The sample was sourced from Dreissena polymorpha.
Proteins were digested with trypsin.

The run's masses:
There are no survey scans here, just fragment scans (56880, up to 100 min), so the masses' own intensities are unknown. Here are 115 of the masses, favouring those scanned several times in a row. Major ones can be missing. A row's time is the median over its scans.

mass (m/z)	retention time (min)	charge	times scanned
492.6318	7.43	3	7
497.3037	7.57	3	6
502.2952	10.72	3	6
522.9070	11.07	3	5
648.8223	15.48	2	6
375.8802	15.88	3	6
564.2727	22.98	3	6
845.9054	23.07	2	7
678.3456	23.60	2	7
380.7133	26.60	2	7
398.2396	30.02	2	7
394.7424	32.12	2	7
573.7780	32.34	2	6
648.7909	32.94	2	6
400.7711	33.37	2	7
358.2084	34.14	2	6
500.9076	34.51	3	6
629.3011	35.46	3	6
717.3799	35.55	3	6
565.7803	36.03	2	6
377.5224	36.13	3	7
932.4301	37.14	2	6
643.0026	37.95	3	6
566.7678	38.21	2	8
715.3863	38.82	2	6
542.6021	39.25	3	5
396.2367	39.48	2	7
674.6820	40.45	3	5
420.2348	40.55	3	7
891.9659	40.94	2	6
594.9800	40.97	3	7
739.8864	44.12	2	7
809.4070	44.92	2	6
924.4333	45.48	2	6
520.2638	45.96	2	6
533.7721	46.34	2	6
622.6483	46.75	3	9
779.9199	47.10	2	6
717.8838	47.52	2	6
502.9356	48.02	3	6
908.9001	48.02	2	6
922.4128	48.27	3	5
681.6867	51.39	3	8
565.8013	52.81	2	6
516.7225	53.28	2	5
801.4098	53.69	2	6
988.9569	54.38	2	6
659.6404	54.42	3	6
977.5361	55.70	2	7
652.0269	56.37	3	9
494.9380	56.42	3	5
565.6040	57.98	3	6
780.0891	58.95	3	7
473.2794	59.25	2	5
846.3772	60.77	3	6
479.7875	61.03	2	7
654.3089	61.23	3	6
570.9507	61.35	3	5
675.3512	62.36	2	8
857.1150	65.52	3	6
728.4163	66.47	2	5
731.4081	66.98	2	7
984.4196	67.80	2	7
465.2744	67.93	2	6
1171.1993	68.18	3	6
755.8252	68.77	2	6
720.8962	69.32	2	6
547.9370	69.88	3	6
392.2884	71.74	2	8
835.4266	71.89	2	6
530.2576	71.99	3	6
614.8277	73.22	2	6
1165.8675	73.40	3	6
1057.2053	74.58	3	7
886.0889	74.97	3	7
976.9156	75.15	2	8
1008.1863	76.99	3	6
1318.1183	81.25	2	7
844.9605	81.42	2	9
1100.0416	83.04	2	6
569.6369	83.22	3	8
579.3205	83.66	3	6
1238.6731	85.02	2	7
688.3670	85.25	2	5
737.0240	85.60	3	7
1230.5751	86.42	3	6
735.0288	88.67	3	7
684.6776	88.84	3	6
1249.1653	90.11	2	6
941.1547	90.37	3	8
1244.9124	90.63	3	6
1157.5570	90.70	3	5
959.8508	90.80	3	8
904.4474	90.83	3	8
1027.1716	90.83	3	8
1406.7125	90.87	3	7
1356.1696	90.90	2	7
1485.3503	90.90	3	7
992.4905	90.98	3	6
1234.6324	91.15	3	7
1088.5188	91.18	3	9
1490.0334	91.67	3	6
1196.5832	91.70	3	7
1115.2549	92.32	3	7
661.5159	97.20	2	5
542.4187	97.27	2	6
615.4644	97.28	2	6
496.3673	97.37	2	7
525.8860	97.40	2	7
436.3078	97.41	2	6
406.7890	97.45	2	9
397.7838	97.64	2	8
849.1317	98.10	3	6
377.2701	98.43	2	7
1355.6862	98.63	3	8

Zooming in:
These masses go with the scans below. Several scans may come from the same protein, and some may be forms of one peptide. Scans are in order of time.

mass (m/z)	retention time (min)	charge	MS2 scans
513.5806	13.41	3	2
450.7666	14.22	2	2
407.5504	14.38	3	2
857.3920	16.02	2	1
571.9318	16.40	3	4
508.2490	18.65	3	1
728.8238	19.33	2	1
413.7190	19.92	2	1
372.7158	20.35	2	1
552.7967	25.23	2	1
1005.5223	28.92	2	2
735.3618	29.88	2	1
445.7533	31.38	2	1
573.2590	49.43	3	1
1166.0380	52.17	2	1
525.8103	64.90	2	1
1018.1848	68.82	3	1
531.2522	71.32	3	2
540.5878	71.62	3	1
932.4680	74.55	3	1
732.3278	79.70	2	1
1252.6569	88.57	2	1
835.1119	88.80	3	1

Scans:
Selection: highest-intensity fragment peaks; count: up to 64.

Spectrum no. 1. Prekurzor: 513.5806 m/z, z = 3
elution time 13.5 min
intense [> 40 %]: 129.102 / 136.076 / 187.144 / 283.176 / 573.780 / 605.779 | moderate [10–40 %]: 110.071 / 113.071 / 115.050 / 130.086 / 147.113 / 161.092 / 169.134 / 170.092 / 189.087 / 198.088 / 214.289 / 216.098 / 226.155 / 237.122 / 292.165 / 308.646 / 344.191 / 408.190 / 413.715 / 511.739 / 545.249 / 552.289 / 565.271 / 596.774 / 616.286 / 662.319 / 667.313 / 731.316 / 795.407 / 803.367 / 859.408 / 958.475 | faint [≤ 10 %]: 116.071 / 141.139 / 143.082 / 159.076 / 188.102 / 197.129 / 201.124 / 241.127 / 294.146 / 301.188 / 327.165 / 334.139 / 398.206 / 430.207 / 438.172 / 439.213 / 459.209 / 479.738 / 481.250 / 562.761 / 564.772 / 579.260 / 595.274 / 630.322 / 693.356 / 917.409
ID: GGTISTYKDAHNM[+15.9949]K (confidence 0.99)
From: Tr-type G domain-containing protein (DPMN_107685, A0A9D4K7C8)
Peak annotations: 110.07 is imm(H), 115.05 is b(2), 129.10 is y(1)-H2O, 130.09 is y(1)-NH3, 136.08 is imm(Y), 147.11 is y(1), 188.10 is a(3), 198.09 is b(3)-H2O, 216.10 is b(3), 294.15 is y(2), 308.65 is y(5)++, 344.19 is y(3)-CH4SO, 398.21 is b(5)-H2O, 408.19 is y(3), 430.21 is y(7)++, 438.17 is internal-DAHN, 479.74 is y(8)-CH4SO++, 481.25 is y(4)-CH4SO, 511.74 is y(8)++, 545.25 is y(4), 552.29 is y(5)-CH4SO, 573.78 is y(10)-CH4SO++, 596.77 is y(10)-H2O++, 605.78 is y(10)++, 616.29 is y(5), 630.32 is y(11)-CH4SO++, 662.32 is y(11)++, 667.31 is y(6)-CH4SO, 731.32 is y(6), 795.41 is y(7)-CH4SO, 859.41 is y(7), 958.48 is y(8)-CH4SO

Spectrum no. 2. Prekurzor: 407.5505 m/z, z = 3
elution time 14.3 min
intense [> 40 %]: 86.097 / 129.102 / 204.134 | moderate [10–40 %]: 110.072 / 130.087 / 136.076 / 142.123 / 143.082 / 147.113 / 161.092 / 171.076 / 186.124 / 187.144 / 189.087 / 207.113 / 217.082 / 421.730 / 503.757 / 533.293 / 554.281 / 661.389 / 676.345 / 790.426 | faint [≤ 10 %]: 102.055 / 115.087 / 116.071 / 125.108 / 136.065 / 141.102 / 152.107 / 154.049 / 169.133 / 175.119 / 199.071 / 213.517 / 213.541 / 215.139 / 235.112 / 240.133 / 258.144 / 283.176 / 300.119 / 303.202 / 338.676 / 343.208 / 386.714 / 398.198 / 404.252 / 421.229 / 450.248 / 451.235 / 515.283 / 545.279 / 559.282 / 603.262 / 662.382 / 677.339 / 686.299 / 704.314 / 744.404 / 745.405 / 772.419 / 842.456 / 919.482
ID: LTSEEKETVGK (confidence 0.99)
From: Tr-type G domain-containing protein (DPMN_107685, A0A9D4K7C8)
Peak annotations: 86.10 is imm(L/I), 102.06 is imm(E), 129.10 is y(1)-H2O, 130.09 is y(1)-NH3, 147.11 is y(1), 152.11 is y(3)++, 161.09 is internal-TS-CO, 171.08 is internal-TS-H2O, 186.12 is y(2)-H2O, 187.14 is a(2), 189.09 is internal-TS, 199.07 is internal-SE-H2O, 204.13 is y(2), 215.14 is b(2), 217.08 is internal-SE, 258.14 is y(5)-H2O++, 303.20 is y(3), 386.71 is y(7)-H2O++, 404.25 is y(4), 451.24 is y(8)-H2O++, 503.76 is y(9)++, 515.28 is y(5)-H2O, 533.29 is y(5), 545.28 is y(10)-H2O++, 554.28 is y(10)++, 661.39 is y(6), 772.42 is y(7)-H2O, 790.43 is y(7), 919.48 is y(8)

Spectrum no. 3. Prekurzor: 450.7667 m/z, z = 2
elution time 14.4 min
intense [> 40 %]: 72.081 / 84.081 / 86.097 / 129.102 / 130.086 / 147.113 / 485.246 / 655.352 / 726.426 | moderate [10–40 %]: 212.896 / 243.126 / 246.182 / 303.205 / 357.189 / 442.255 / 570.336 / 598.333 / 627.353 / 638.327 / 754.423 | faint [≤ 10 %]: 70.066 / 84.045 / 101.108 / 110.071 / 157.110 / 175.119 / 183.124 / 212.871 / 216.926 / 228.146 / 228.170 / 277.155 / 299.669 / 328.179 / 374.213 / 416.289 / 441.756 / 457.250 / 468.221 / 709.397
ID: RAEQLGVK (confidence 0.99)
From: Tr-type G domain-containing protein (DPMN_107685, A0A9D4K7C8)
Peak annotations: 72.08 is imm(V), 84.05 is imm(E-H2O), 84.08 is imm(K-NH3), 86.10 is imm(L/I), 101.11 is imm(K), 129.10 is y(1)-H2O, 130.09 is y(1)-NH3, 147.11 is y(1), 228.15 is b(2), 228.17 is y(2)-H2O, 243.13 is b(4)++, 246.18 is y(2), 299.67 is b(5)++, 303.21 is y(3), 328.18 is b(6)++, 357.19 is b(3), 416.29 is y(4), 441.76 is p-H2O++, 442.26 is p-NH3++, 457.25 is a(4), 468.22 is b(4)-NH3, 485.25 is b(4), 570.34 is a(5), 598.33 is b(5), 638.33 is b(6)-NH3, 655.35 is b(6), 726.43 is y(7)-H2O, 754.42 is b(7)

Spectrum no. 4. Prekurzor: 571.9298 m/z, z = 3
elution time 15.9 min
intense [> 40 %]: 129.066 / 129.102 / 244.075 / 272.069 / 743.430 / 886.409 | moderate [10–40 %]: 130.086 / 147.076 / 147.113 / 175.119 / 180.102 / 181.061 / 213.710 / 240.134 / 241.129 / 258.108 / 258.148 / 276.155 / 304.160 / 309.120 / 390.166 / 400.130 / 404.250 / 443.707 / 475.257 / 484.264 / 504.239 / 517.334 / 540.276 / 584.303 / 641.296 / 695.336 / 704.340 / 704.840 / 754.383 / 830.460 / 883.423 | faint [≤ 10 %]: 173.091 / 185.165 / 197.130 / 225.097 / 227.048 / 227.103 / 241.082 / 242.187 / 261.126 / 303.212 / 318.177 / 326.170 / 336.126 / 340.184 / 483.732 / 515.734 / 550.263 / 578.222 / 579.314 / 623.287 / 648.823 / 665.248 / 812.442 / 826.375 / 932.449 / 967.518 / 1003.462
ID: EC[+57.0215]QEAEHSPELKEK (confidence 0.99)
From: Tr-type G domain-containing protein (DPMN_107685, A0A9D4K7C8)
Peak annotations: 129.10 is y(1)-H2O, 130.09 is y(1)-NH3, 147.11 is y(1), 272.07 is b(2)-H2O, 276.16 is y(2), 340.18 is internal-PEL, 400.13 is b(3)-H2O, 404.25 is y(3), 475.26 is y(8)-H2O++, 484.26 is y(8)++, 517.33 is y(4), 540.28 is y(9)-NH3++, 584.30 is y(10)++, 648.82 is y(11)++, 704.34 is y(12)-NH3++, 704.84 is y(12)-NH3++ M+1, 743.43 is y(6), 812.44 is y(7)-H2O, 830.46 is y(7), 967.52 is y(8)

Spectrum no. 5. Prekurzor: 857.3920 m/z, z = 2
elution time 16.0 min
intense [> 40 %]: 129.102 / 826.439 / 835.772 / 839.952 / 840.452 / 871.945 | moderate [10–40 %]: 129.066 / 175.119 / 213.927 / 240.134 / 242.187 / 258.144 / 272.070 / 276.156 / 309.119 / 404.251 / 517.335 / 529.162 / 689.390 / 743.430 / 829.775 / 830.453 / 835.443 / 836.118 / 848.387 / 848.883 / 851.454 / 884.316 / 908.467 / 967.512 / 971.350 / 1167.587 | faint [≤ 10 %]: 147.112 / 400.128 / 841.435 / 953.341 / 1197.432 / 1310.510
Same neutral mass as scan 4, in a different charge state and at about the same time. The peaks in common include that scan's y(1), y(2), y(3), y(4), y(6), y(7) and y(8).
ID: EC[+57.0215]QEAEHSPELKEK (confidence 0.99)
From: Tr-type G domain-containing protein (DPMN_107685, A0A9D4K7C8)
Peak annotations: 129.10 is y(1)-H2O, 147.11 is y(1), 258.14 is y(2)-H2O, 272.07 is b(2)-H2O, 276.16 is y(2), 400.13 is b(3)-H2O, 404.25 is y(3), 517.34 is y(4), 529.16 is b(4)-H2O, 743.43 is y(6), 830.45 is y(7), 848.39 is p-H2O++, 848.88 is p-NH3++, 884.32 is b(7), 953.34 is b(8)-H2O, 967.51 is y(8), 971.35 is b(8), 1167.59 is y(10), 1197.43 is b(10), 1310.51 is b(11)

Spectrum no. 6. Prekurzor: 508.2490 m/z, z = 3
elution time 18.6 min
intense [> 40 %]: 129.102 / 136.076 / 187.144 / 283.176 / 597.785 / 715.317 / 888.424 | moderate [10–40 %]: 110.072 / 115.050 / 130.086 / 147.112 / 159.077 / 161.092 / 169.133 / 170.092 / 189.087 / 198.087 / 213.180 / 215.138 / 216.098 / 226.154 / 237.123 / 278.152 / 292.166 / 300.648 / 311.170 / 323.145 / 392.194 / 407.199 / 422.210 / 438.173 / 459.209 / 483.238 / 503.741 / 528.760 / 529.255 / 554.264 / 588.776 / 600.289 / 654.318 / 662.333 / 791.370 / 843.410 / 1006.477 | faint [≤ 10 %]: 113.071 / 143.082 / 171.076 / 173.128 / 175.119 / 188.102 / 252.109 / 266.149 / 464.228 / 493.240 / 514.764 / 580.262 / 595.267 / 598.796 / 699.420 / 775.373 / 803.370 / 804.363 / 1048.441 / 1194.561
Compared with scan 1, this peptide measures about 15.99 Da lighter. The peaks in common include scan 1's b(2), b(3) and y(1). Moved by the same mass, divided by the ion's charge: that scan's y(2) to 278.15, y(3) to 392.19, y(4) to 529.26, y(5) to 600.29, y(5)++ to 300.65.
ID: GGTISTYKDAHNMK (confidence 0.99)
From: Tr-type G domain-containing protein (DPMN_107685, A0A9D4K7C8)
Peak annotations: 110.07 is imm(H), 115.05 is b(2), 129.10 is y(1)-H2O, 130.09 is y(1)-NH3, 136.08 is imm(Y), 147.11 is y(1), 159.08 is internal-GT, 161.09 is internal-ST-CO, 171.08 is internal-ST-H2O, 187.14 is internal-TI-CO, 188.10 is a(3), 189.09 is internal-ST, 198.09 is b(3)-H2O, 215.14 is internal-TI, 216.10 is b(3), 252.11 is internal-HN, 278.15 is y(2), 292.17 is internal-YK, 300.65 is y(5)++, 311.17 is b(4)-H2O, 323.15 is internal-AHN, 392.19 is y(3), 422.21 is y(7)++, 438.17 is internal-DAHN, 503.74 is y(8)++, 529.26 is y(4), 554.26 is y(9)++, 588.78 is y(10)-H2O++, 597.79 is y(10)++, 600.29 is y(5), 654.32 is y(11)++, 715.32 is y(6), 843.41 is y(7), 1006.48 is y(8), 1194.56 is y(10)

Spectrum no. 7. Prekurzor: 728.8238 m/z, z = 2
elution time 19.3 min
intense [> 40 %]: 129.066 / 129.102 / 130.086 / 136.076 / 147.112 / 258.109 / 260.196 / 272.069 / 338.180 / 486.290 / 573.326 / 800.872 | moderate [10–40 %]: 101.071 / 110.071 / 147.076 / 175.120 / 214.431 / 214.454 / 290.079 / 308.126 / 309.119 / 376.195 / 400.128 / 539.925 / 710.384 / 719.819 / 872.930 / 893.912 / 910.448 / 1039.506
Compared with scan 4, the neutral mass is about 257.13 Da lighter. The peaks in common include that scan's y(1). Shifted by that mass: that scan's y(4) to 260.20 (y(2) here), y(6) to 486.29 (y(4) here), y(7) to 573.33 (y(5) here), y(8) to 710.38 (y(6) here).
ID: EC[+57.0215]QEAEHSPELK (confidence 0.99)
From: Tr-type G domain-containing protein (DPMN_107685, A0A9D4K7C8)
Peak annotations: 101.07 is imm(Q), 110.07 is imm(H), 129.10 is y(1)-H2O, 130.09 is y(1)-NH3, 147.11 is y(1), 258.11 is internal-QE, 260.20 is y(2), 272.07 is b(2)-H2O, 290.08 is b(2), 400.13 is b(3)-H2O, 486.29 is y(4), 573.33 is y(5), 710.38 is y(6), 719.82 is p-H2O++, 910.45 is y(8), 1039.51 is y(9)

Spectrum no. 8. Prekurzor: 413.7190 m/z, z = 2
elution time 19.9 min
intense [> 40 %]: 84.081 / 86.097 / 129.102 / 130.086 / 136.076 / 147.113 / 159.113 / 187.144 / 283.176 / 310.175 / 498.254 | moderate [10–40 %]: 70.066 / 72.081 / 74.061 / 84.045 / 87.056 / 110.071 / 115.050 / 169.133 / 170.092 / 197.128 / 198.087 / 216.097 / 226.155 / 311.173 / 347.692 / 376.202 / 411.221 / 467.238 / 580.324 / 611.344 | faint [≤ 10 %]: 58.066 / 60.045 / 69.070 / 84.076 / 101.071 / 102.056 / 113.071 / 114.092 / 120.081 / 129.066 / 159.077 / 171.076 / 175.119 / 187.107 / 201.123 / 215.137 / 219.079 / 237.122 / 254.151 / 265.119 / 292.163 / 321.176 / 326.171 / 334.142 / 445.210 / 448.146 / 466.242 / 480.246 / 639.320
Compared with scan 6, the neutral mass is about 696.30 Da lighter. Recurring here: scan 6's b(2), b(3) and y(1). Shifted by that mass: scan 6's y(8) to 310.18 (y(2) here), y(10) to 498.25 (y(4) here).
ID: GGTISTYK (confidence 0.99)
From: Tr-type G domain-containing protein (DPMN_107685, A0A9D4K7C8)
Peak annotations: 60.05 is imm(S), 74.06 is imm(T), 84.08 is imm(K-NH3), 86.10 is imm(L/I), 87.06 is a(2), 115.05 is b(2), 129.10 is y(1)-H2O, 130.09 is y(1)-NH3, 136.08 is imm(Y), 147.11 is y(1), 159.08 is internal-GT, 187.14 is internal-TI-CO, 197.13 is internal-TI-H2O, 198.09 is b(3)-H2O, 201.12 is internal-IS, 215.14 is internal-TI, 216.10 is b(3), 237.12 is internal-TY-CO, 265.12 is internal-TY, 292.16 is y(2)-H2O, 310.18 is y(2), 311.17 is b(4)-H2O, 347.69 is y(6)-H2O++, 376.20 is y(7)-H2O++, 411.22 is y(3), 480.25 is y(4)-H2O, 498.25 is y(4), 611.34 is y(5)

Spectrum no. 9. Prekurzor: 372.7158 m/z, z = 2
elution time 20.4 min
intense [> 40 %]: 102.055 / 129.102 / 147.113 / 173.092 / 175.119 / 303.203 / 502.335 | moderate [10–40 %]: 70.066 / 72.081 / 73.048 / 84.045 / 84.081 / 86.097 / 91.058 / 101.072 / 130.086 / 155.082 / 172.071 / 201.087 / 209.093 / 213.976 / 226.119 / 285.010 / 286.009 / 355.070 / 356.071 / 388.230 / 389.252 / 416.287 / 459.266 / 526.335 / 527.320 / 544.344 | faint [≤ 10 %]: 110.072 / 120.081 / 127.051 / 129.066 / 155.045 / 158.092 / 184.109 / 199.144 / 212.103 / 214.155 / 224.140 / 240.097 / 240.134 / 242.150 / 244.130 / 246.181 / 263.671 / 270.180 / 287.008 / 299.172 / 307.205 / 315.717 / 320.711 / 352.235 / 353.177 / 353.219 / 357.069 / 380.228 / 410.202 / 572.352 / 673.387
Relative to scan 3, this peptide measures about 156.10 Da lighter. Shared peaks include that scan's y(1), y(2), y(3) and y(4). Shifted by that mass: scan 3's b(3) to 201.09 (b(2) here).
ID: AEQLGVK (confidence 0.99)
From: Tr-type G domain-containing protein (DPMN_107685, A0A9D4K7C8)
Peak annotations: 72.08 is imm(V), 84.05 is imm(E-H2O), 84.08 is imm(K-NH3), 86.10 is imm(L/I), 101.07 is imm(Q), 102.06 is imm(E), 129.10 is y(1)-H2O, 130.09 is y(1)-NH3, 147.11 is y(1), 173.09 is a(2), 201.09 is b(2), 246.18 is y(2), 270.18 is internal-LGV, 299.17 is internal-QLG, 303.20 is y(3), 416.29 is y(4), 527.32 is y(5)-NH3, 544.34 is y(5), 673.39 is y(6)

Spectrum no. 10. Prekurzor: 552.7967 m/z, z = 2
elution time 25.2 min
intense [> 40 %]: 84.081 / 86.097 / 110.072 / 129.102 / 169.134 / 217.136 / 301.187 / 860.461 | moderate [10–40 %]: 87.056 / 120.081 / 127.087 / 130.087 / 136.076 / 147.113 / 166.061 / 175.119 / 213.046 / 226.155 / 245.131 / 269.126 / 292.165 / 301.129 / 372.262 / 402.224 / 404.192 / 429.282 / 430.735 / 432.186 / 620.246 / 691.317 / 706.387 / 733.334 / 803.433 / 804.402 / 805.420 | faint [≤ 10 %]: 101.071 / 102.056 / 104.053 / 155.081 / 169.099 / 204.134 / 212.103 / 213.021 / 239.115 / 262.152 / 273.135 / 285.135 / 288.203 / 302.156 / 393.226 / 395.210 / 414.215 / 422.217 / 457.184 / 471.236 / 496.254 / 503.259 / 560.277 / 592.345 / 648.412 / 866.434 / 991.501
ID: IMGPNYKPGK (confidence 0.99)
From: Tr-type G domain-containing protein (DPMN_107685, A0A9D4K7C8)
Peak annotations: 84.08 is imm(K-NH3), 86.10 is imm(L/I), 87.06 is imm(N), 104.05 is imm(M), 127.09 is internal-GP-CO, 129.10 is y(1)-H2O, 130.09 is y(1)-NH3, 136.08 is imm(Y), 147.11 is y(1), 155.08 is internal-GP, 204.13 is y(2), 212.10 is internal-PN, 217.14 is a(2), 226.16 is internal-KP, 245.13 is b(2), 269.13 is internal-GPN, 292.17 is internal-YK, 301.19 is y(3), 302.16 is b(3), 402.22 is y(7)++, 422.22 is y(8)-NH3++, 429.28 is y(4), 430.74 is y(8)++, 432.19 is internal-GPNY, 496.25 is y(9)++, 503.26 is internal-PNYK, 592.35 is y(5), 706.39 is y(6), 803.43 is y(7), 804.40 is b(7), 860.46 is y(8), 991.50 is y(9)

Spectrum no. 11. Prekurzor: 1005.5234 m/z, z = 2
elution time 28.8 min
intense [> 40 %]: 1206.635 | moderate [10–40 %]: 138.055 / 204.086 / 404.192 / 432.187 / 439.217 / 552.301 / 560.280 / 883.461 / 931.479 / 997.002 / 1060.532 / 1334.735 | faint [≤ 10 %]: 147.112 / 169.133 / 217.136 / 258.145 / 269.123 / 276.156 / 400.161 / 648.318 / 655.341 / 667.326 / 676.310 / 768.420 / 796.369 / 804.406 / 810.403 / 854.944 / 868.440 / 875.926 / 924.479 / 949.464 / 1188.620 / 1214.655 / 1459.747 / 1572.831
Against scan 10, this peptide measures about 905.45 Da heavier. The peaks in common include that scan's b(7) and y(1). Moved by the same mass, divided by the ion's charge: scan 10's y(3) to 1206.64 (y(10) here), y(4) to 1334.74 (y(11) here), y(7)++ to 854.94 (y(14)++ here), y(8)++ to 883.46 (y(15)++ here).
ID: IMGPNYKPGKKEDLYEK (confidence 0.99)
From: Tr-type G domain-containing protein (DPMN_107685, A0A9D4K7C8)
Peak annotations: 147.11 is y(1), 217.14 is a(2), 258.15 is y(2)-H2O, 269.12 is internal-GPN, 276.16 is y(2), 400.16 is internal-MGPN, 432.19 is internal-GPNY, 439.22 is y(3), 552.30 is y(4), 648.32 is a(6), 655.34 is internal-PGKKED, 667.33 is y(5), 676.31 is b(6), 796.37 is y(6), 804.41 is b(7), 854.94 is y(14)++, 883.46 is y(15)++, 924.48 is y(7), 997.00 is p-NH3++, 1188.62 is y(10)-H2O, 1206.64 is y(10), 1214.66 is b(11), 1334.74 is y(11)

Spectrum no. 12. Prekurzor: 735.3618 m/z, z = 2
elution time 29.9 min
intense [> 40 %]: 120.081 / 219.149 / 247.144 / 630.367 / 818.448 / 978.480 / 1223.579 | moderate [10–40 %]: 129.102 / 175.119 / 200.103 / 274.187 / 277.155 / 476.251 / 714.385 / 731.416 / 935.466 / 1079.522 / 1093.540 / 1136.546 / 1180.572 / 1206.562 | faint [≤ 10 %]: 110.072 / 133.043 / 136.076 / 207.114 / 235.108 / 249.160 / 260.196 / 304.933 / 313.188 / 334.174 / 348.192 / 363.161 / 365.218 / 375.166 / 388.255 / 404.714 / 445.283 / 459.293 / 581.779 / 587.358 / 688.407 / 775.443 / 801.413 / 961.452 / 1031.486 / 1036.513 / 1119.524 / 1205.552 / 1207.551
ID: VFSGTC[+57.0215]STGQK[+43.0058]VR (confidence 0.90)
From: Tr-type G domain-containing protein (DPMN_107685, A0A9D4K7C8)
Peak annotations: 120.08 is imm(F), 133.04 is imm(C(cam)), 175.12 is y(1), 207.11 is internal-FS-CO, 219.15 is a(2), 235.11 is internal-FS, 247.14 is b(2), 274.19 is y(2), 334.17 is b(3), 445.28 is y(3), 630.37 is y(5), 714.39 is y(6)-NH3, 731.42 is y(6), 801.41 is y(7)-NH3, 818.45 is y(7), 961.45 is y(8)-NH3, 978.48 is y(8), 1079.52 is y(9), 1119.52 is y(10)-NH3, 1136.55 is y(10), 1206.56 is y(11)-NH3, 1223.58 is y(11)

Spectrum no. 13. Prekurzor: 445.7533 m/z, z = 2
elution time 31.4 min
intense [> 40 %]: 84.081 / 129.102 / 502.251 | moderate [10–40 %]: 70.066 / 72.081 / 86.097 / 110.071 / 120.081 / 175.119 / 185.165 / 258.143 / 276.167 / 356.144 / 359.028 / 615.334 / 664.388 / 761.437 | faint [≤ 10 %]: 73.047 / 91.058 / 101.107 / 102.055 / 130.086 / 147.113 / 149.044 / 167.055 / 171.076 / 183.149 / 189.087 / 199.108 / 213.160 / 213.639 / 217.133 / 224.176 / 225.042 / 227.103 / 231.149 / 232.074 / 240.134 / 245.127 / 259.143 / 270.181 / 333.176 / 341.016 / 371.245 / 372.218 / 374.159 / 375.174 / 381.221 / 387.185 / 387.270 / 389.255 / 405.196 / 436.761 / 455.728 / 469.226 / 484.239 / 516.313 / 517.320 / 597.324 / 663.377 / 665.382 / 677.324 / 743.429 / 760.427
ID: FKIPEEK (confidence 0.98)
From: Tr-type G domain-containing protein (DPMN_107685, A0A9D4K7C8)
Peak annotations: 70.07 is imm(P), 84.08 is imm(K-NH3), 86.10 is imm(L/I), 101.11 is imm(K), 102.06 is imm(E), 120.08 is imm(F), 129.10 is y(1)-H2O, 130.09 is y(1)-NH3, 147.11 is y(1), 258.14 is y(2)-H2O, 259.14 is b(2)-NH3, 276.17 is b(2), 356.14 is internal-PEE, 371.25 is b(3)-H2O, 372.22 is y(6)++, 387.19 is y(3)-H2O, 389.26 is b(3), 405.20 is y(3), 469.23 is internal-IPEE, 484.24 is y(4)-H2O, 502.25 is y(4), 597.32 is y(5)-H2O, 615.33 is y(5), 743.43 is y(6)

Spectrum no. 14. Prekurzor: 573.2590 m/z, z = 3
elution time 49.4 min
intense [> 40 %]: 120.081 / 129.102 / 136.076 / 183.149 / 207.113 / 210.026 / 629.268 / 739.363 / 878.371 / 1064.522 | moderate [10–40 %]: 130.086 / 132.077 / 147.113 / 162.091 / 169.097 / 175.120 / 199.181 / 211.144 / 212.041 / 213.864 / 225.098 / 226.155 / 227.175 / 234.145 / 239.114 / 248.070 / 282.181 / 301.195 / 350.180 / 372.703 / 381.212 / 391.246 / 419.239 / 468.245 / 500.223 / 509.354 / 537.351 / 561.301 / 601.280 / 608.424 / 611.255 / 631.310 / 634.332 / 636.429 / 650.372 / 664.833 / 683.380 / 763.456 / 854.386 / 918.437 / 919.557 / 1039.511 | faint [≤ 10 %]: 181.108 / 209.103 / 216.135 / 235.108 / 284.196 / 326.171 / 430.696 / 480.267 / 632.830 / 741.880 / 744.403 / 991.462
ID: HTFGGEPISC[+57.0215]YSFSK with an M+1 precursor (confidence 0.90)
From: Actin-related protein 2/3 complex subunit (DPMN_024500, A0A9D4RBN6)
Peak annotations: 120.08 is imm(F), 129.10 is y(1)-H2O, 130.09 is y(1)-NH3, 136.08 is imm(Y), 147.11 is y(1), 216.14 is y(2)-H2O, 234.15 is y(2), 239.11 is b(2), 381.21 is y(3), 468.25 is y(4), 500.22 is b(5), 611.26 is b(6)-H2O, 629.27 is b(6), 631.31 is y(5), 878.37 is y(7), 991.46 is y(8)

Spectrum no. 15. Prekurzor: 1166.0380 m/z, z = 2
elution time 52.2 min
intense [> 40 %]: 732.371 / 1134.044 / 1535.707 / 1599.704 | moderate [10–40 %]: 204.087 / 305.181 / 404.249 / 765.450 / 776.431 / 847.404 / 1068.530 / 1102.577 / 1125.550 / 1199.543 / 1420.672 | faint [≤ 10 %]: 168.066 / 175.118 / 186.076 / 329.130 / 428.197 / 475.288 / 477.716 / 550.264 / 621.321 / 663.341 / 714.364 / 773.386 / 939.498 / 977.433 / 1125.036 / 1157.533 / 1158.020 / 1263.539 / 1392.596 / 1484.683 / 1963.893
ID: YRTELLYEGPM[+15.9949]DDPC[+57.0215]AVGTK (confidence 0.99)
From: Tr-type G domain-containing protein (DPMN_107685, A0A9D4K7C8)
Peak annotations: 305.18 is y(3), 329.13 is internal-PC[+57.0215]A, 404.25 is y(4), 428.20 is internal-PC[+57.0215]AV, 475.29 is y(5), 550.26 is b(4), 663.34 is b(5), 714.36 is y(7)-H2O, 732.37 is y(7), 776.43 is b(6), 847.40 is y(8), 939.50 is b(7), 1068.53 is b(8), 1125.55 is b(9), 1134.04 is p-CH4SO++, 1157.53 is p-NH3++, 1199.54 is y(12)-CH4SO, 1263.54 is y(12), 1392.60 is y(13), 1420.67 is b(12)-CH4SO, 1484.68 is b(12), 1535.71 is b(13)-CH4SO, 1599.70 is b(13)

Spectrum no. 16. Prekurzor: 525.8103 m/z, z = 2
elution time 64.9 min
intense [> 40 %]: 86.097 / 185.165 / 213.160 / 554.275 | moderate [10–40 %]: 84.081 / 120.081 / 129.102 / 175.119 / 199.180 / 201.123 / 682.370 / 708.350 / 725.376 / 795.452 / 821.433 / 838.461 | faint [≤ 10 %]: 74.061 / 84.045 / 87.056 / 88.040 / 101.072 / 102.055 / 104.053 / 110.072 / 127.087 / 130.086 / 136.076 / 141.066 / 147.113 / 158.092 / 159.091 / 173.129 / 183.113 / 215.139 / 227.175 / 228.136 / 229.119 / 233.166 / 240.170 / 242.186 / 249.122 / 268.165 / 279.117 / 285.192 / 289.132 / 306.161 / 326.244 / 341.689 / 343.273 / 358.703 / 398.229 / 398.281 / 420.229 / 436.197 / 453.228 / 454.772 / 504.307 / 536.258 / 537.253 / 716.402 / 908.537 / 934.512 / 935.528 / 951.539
ID: VLLK[+43.0058]TFMR (confidence 0.90)
From: Tr-type G domain-containing protein (DPMN_107685, A0A9D4K7C8)
Peak annotations: 74.06 is imm(T), 86.10 is imm(L/I), 104.05 is imm(M), 120.08 is imm(F), 158.09 is y(1)-NH3, 175.12 is y(1), 185.17 is a(2), 199.18 is internal-LL-CO, 213.16 is b(2), 227.18 is internal-LL, 240.17 is b(4)-H2O++, 249.12 is internal-TF, 279.12 is internal-FM, 285.19 is internal-LK[+43.0058], 289.13 is y(2)-NH3, 306.16 is y(2), 326.24 is b(3), 436.20 is y(3)-NH3, 453.23 is y(3), 537.25 is y(4)-NH3, 554.28 is y(4), 708.35 is y(5)-NH3, 725.38 is y(5), 821.43 is y(6)-NH3, 838.46 is y(6), 934.51 is y(7)-NH3, 951.54 is y(7)

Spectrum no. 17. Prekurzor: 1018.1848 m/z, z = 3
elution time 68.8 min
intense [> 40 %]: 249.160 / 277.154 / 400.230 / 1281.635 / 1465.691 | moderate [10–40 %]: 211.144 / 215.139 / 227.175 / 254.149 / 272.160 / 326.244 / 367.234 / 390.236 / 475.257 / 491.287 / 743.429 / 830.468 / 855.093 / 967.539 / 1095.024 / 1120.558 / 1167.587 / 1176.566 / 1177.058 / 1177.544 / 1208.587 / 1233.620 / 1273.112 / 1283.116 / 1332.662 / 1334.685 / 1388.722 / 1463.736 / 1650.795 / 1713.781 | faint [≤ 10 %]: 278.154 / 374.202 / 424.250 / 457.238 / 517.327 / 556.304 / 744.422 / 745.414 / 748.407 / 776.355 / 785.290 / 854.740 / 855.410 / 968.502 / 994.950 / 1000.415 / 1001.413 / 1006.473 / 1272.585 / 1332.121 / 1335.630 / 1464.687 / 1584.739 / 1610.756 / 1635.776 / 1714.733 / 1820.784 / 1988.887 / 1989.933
Against scan 5, the neutral mass is about 1338.76 Da heavier. The peaks in common include that scan's y(4), y(6), y(7) and y(10).
ID: YILTPIYTVFKEC[+57.0215]QEAEHSPELKEK (confidence 0.99)
From: Tr-type G domain-containing protein (DPMN_107685, A0A9D4K7C8)
Peak annotations: 249.16 is a(2), 277.15 is b(2), 390.24 is b(3), 475.26 is y(8)-H2O++, 491.29 is b(4), 517.33 is y(4), 743.43 is y(6), 830.47 is y(7), 967.54 is y(8), 1095.02 is y(18)++, 1167.59 is y(10), 1176.57 is y(19)++, 1177.06 is y(19)++ M+1, 1273.11 is y(21)-NH3++, 1281.64 is y(21)++, 1388.72 is y(23)++, 1584.74 is y(13), 1713.78 is y(14)

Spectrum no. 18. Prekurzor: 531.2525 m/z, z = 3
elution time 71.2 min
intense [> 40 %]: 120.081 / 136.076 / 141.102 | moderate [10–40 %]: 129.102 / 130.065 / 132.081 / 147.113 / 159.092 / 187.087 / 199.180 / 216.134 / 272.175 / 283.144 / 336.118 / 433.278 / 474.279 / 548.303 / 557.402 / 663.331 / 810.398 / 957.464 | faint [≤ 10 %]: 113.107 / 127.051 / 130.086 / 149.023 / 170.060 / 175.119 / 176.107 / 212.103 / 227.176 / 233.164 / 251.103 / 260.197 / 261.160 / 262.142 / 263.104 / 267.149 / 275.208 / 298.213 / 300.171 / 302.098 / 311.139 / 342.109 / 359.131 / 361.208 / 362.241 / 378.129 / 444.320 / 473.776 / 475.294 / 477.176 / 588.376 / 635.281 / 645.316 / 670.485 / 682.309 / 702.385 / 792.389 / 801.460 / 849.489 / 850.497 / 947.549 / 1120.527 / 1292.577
ID: LWGDYFFDDASKK (confidence 0.95)
From: Tr-type G domain-containing protein (DPMN_107685, A0A9D4K7C8)
Peak annotations: 120.08 is imm(F), 129.10 is y(1)-H2O, 130.09 is y(1)-NH3, 136.08 is imm(Y), 147.11 is y(1), 159.09 is imm(W), 216.13 is internal-SK, 263.10 is internal-FD, 272.18 is a(2), 275.21 is y(2), 283.14 is internal-YF-CO, 300.17 is b(2), 302.10 is internal-DDA, 311.14 is internal-YF, 336.12 is internal-GDY, 362.24 is y(3), 378.13 is internal-FDD, 433.28 is y(4), 548.30 is y(5), 635.28 is b(5), 645.32 is y(6)-H2O, 663.33 is y(6), 792.39 is y(7)-H2O, 810.40 is y(7), 957.46 is y(8), 1120.53 is y(9), 1292.58 is y(11)

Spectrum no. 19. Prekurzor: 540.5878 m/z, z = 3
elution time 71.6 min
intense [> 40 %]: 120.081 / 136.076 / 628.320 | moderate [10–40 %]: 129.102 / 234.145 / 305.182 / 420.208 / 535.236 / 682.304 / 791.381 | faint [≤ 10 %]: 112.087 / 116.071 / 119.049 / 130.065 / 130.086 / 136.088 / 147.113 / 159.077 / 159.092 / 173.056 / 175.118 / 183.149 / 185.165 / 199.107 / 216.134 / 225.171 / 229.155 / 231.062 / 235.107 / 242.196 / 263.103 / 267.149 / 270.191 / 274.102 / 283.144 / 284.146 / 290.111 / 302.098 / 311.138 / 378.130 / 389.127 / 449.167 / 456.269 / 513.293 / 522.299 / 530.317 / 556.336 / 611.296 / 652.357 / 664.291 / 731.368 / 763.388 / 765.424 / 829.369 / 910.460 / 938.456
ID: RLWGDYFFDDASK (confidence 0.99)
From: Tr-type G domain-containing protein (DPMN_107685, A0A9D4K7C8)
Peak annotations: 112.09 is imm(R-NH3), 120.08 is imm(F), 129.10 is y(1)-H2O, 130.09 is y(1)-NH3, 136.08 is imm(Y), 147.11 is y(1), 159.08 is internal-AS, 159.09 is imm(W), 173.06 is internal-GD, 216.13 is y(2)-H2O, 231.06 is internal-DD, 234.15 is y(2), 235.11 is internal-FD-CO, 242.20 is a(2), 263.10 is internal-FD, 270.19 is b(2), 274.10 is internal-DAS, 283.14 is internal-YF-CO, 302.10 is internal-DDA, 305.18 is y(3), 311.14 is internal-YF, 378.13 is internal-FDD, 389.13 is internal-DDAS, 420.21 is y(4), 449.17 is internal-FDDA, 456.27 is b(3), 513.29 is b(4), 535.24 is y(5), 611.30 is b(5)-NH3, 628.32 is b(5), 664.29 is y(6)-H2O, 682.30 is y(6), 763.39 is a(6), 791.38 is b(6), 829.37 is y(7), 910.46 is a(7), 938.46 is b(7)

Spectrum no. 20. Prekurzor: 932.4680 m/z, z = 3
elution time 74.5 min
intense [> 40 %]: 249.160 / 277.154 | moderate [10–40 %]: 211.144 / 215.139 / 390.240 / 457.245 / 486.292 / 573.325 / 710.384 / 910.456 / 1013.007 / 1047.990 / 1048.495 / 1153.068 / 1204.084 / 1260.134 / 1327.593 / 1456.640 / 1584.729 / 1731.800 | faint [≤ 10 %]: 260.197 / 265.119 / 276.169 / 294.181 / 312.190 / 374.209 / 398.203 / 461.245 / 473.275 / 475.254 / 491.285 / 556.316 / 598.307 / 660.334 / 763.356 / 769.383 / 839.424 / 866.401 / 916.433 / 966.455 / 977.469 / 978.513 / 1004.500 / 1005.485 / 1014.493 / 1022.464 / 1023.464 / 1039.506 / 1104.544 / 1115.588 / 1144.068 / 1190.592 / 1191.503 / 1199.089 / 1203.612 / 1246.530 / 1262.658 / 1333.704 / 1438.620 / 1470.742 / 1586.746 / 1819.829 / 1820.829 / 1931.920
Compared with scan 17, the neutral mass is about 257.15 Da lighter. Shared peaks include that scan's b(2), b(3) and b(4). Shifted by that mass: scan 17's y(7) to 573.33 (y(5) here), y(8) to 710.38 (y(6) here), y(10) to 910.46 (y(8) here), y(13) to 1327.59 (y(11) here), y(14) to 1456.64 (y(12) here).
ID: YILTPIYTVFKEC[+57.0215]QEAEHSPELK (confidence 0.99)
From: Tr-type G domain-containing protein (DPMN_107685, A0A9D4K7C8)
Peak annotations: 211.14 is internal-PI, 215.14 is internal-LT, 249.16 is a(2), 260.20 is y(2), 265.12 is internal-YT, 276.17 is internal-FK, 277.15 is b(2), 294.18 is internal-LTP-H2O, 312.19 is internal-LTP, 374.21 is internal-PIY, 390.24 is b(3), 473.28 is b(4)-H2O, 475.25 is internal-TPIY, 486.29 is y(4), 491.29 is b(4), 573.33 is y(5), 710.38 is y(6), 839.42 is y(7), 866.40 is y(14)++, 910.46 is y(8), 966.46 is y(16)++, 1039.51 is y(9), 1047.99 is y(17)++, 1048.50 is y(17)++ M+1, 1104.54 is y(18)++, 1144.07 is y(19)-H2O++, 1153.07 is y(19)++, 1204.08 is b(20)++, 1260.13 is y(21)++, 1327.59 is y(11), 1438.62 is y(12)-H2O, 1456.64 is y(12), 1584.73 is y(13), 1731.80 is y(14), 1931.92 is y(16)

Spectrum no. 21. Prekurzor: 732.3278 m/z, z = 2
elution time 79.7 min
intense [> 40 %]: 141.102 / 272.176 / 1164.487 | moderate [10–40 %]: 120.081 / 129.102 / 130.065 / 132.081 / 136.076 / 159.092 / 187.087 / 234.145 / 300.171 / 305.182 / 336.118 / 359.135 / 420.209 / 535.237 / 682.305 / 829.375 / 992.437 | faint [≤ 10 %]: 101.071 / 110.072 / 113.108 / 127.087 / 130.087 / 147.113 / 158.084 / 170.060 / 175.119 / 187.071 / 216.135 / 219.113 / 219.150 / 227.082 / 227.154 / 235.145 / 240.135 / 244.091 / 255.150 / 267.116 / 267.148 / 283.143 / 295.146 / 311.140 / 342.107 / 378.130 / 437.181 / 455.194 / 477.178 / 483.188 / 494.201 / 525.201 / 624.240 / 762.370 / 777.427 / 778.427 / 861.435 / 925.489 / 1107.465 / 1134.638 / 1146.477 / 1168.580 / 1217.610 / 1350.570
Against scan 18, this peptide measures about 128.09 Da lighter. Shared peaks include scan 18's b(2) and y(1). Moved by the same mass: scan 18's y(3) to 234.15 (y(2) here), y(4) to 305.18 (y(3) here), y(5) to 420.21 (y(4) here), y(6) to 535.24 (y(5) here), y(7) to 682.31 (y(6) here).
ID: LWGDYFFDDASK (confidence 0.99)
From: Tr-type G domain-containing protein (DPMN_107685, A0A9D4K7C8)
Peak annotations: 120.08 is imm(F), 129.10 is y(1)-H2O, 130.09 is y(1)-NH3, 136.08 is imm(Y), 147.11 is y(1), 159.09 is imm(W), 187.07 is internal-DA, 216.14 is y(2)-H2O, 234.15 is y(2), 267.15 is internal-FF-CO, 272.18 is a(2), 283.14 is internal-YF-CO, 295.15 is internal-FF, 300.17 is b(2), 305.18 is y(3), 311.14 is internal-YF, 336.12 is internal-GDY, 359.14 is internal-WGD, 378.13 is internal-FDD, 420.21 is y(4), 483.19 is internal-GDYF, 525.20 is internal-FFDD, 535.24 is y(5), 682.31 is y(6), 829.38 is y(7), 992.44 is y(8), 1107.47 is y(9), 1146.48 is y(10)-H2O, 1164.49 is y(10), 1350.57 is y(11)

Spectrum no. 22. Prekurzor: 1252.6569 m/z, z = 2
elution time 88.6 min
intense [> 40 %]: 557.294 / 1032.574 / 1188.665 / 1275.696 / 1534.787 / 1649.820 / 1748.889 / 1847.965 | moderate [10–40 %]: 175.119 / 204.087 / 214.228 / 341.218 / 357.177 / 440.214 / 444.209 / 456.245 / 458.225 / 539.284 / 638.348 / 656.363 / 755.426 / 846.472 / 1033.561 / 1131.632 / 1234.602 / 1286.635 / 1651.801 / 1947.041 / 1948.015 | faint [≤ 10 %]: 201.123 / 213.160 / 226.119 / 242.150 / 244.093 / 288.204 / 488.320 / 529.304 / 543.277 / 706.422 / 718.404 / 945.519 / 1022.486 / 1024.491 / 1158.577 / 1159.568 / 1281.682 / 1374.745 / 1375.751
ID: VTDGALVVVDC[+57.0215]VSGVSVQTETVLR with an M+1 precursor (confidence 0.99)
From: Tr-type G domain-containing protein (DPMN_107685, A0A9D4K7C8)
Peak annotations: 175.12 is y(1), 201.12 is b(2), 213.16 is internal-LV, 242.15 is internal-GAL, 244.09 is internal-DGA, 288.20 is y(2), 341.22 is internal-GALV, 357.18 is internal-DGAL, 444.21 is b(5), 458.23 is internal-VQTE, 488.32 is y(4), 539.28 is b(6)-H2O, 557.29 is b(6), 638.35 is y(12)++, 656.36 is b(7), 718.40 is y(6), 755.43 is b(8), 846.47 is y(7), 945.52 is y(8), 1032.57 is y(9), 1131.63 is y(10), 1188.67 is y(11), 1275.70 is y(12), 1374.75 is y(13), 1375.75 is y(13) M+1, 1534.79 is y(14), 1649.82 is y(15), 1748.89 is y(16), 1847.97 is y(17), 1947.04 is y(18)

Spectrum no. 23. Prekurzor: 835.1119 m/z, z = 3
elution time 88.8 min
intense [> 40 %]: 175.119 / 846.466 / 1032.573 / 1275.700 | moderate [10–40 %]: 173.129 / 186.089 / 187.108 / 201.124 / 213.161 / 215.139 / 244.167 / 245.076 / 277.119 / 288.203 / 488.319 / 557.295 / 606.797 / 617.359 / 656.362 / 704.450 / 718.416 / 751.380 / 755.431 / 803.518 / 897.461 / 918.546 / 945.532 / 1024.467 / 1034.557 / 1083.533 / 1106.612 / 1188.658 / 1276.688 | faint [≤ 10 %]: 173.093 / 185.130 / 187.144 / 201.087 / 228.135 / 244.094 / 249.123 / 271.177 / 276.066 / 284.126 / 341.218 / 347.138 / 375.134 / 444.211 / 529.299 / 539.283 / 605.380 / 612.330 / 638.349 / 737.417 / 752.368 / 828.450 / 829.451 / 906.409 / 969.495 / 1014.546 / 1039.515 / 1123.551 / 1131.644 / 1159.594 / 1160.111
ID: VTDGALVVVDC[+57.0215]VSGVSVQTETVLR (confidence 0.90)
From: Tr-type G domain-containing protein (DPMN_107685, A0A9D4K7C8)
Peak annotations: 173.13 is a(2), 175.12 is y(1), 185.13 is internal-AL, 187.11 is internal-VS, 201.12 is b(2), 213.16 is internal-LV, 228.14 is internal-VQ, 244.09 is internal-DGA, 271.18 is y(2)-NH3, 276.07 is internal-DC[+57.0215], 288.20 is y(2), 341.22 is internal-GALV, 347.14 is internal-C[+57.0215]VS, 375.13 is internal-VDC[+57.0215], 444.21 is b(5), 488.32 is y(4), 529.30 is a(6), 539.28 is b(6)-H2O, 557.30 is b(6), 617.36 is y(5), 638.35 is y(12)++, 656.36 is b(7), 718.42 is y(6), 737.42 is b(8)-H2O, 755.43 is b(8), 828.45 is y(7)-H2O, 829.45 is y(7)-NH3, 846.47 is y(7), 945.53 is y(8), 1014.55 is y(9)-H2O, 1032.57 is y(9), 1131.64 is y(10), 1188.66 is y(11), 1275.70 is y(12)

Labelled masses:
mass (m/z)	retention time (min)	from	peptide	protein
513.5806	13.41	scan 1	GGTISTYKDAHNM[+15.9949]K	Tr-type G domain-containing protein (A0A9D4K7C8)
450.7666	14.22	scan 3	RAEQLGVK	Tr-type G domain-containing protein (A0A9D4K7C8)
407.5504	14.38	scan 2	LTSEEKETVGK	Tr-type G domain-containing protein (A0A9D4K7C8)
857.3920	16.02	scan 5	EC[+57.0215]QEAEHSPELKEK	Tr-type G domain-containing protein (A0A9D4K7C8)
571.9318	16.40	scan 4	EC[+57.0215]QEAEHSPELKEK	Tr-type G domain-containing protein (A0A9D4K7C8)
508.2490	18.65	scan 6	GGTISTYKDAHNMK	Tr-type G domain-containing protein (A0A9D4K7C8)
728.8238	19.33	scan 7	EC[+57.0215]QEAEHSPELK	Tr-type G domain-containing protein (A0A9D4K7C8)
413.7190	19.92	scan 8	GGTISTYK	Tr-type G domain-containing protein (A0A9D4K7C8)
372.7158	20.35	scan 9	AEQLGVK	Tr-type G domain-containing protein (A0A9D4K7C8)
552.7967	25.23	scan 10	IMGPNYKPGK	Tr-type G domain-containing protein (A0A9D4K7C8)
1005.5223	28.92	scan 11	IMGPNYKPGKKEDLYEK	Tr-type G domain-containing protein (A0A9D4K7C8)
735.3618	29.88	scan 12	VFSGTC[+57.0215]STGQK[+43.0058]VR	Tr-type G domain-containing protein (A0A9D4K7C8)
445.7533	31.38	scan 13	FKIPEEK	Tr-type G domain-containing protein (A0A9D4K7C8)
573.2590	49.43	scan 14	HTFGGEPISC[+57.0215]YSFSK with an M+1 precursor	Actin-related protein 2/3 complex subunit (A0A9D4RBN6)
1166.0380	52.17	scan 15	YRTELLYEGPM[+15.9949]DDPC[+57.0215]AVGTK	Tr-type G domain-containing protein (A0A9D4K7C8)
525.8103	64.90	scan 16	VLLK[+43.0058]TFMR	Tr-type G domain-containing protein (A0A9D4K7C8)
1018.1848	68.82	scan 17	YILTPIYTVFKEC[+57.0215]QEAEHSPELKEK	Tr-type G domain-containing protein (A0A9D4K7C8)
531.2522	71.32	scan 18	LWGDYFFDDASKK	Tr-type G domain-containing protein (A0A9D4K7C8)
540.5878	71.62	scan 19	RLWGDYFFDDASK	Tr-type G domain-containing protein (A0A9D4K7C8)
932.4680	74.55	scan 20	YILTPIYTVFKEC[+57.0215]QEAEHSPELK	Tr-type G domain-containing protein (A0A9D4K7C8)
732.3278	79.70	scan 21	LWGDYFFDDASK	Tr-type G domain-containing protein (A0A9D4K7C8)
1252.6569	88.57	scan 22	VTDGALVVVDC[+57.0215]VSGVSVQTETVLR with an M+1 precursor	Tr-type G domain-containing protein (A0A9D4K7C8)
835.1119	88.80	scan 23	VTDGALVVVDC[+57.0215]VSGVSVQTETVLR	Tr-type G domain-containing protein (A0A9D4K7C8)

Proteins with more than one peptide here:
- Scans 1, 2, 3, 4, 5, 6, 7, 8, 9, 10, 11, 12, 13, 15, 16, 17, 18, 19, 20, 21, 22 and 23: 19 peptides of Tr-type G domain-containing protein (DPMN_107685, A0A9D4K7C8). These scans cover residues 124-147, 238-244, 248-261, 281-305, 309-335, 361-380, 410-439 and 476-489 of its 689 residues.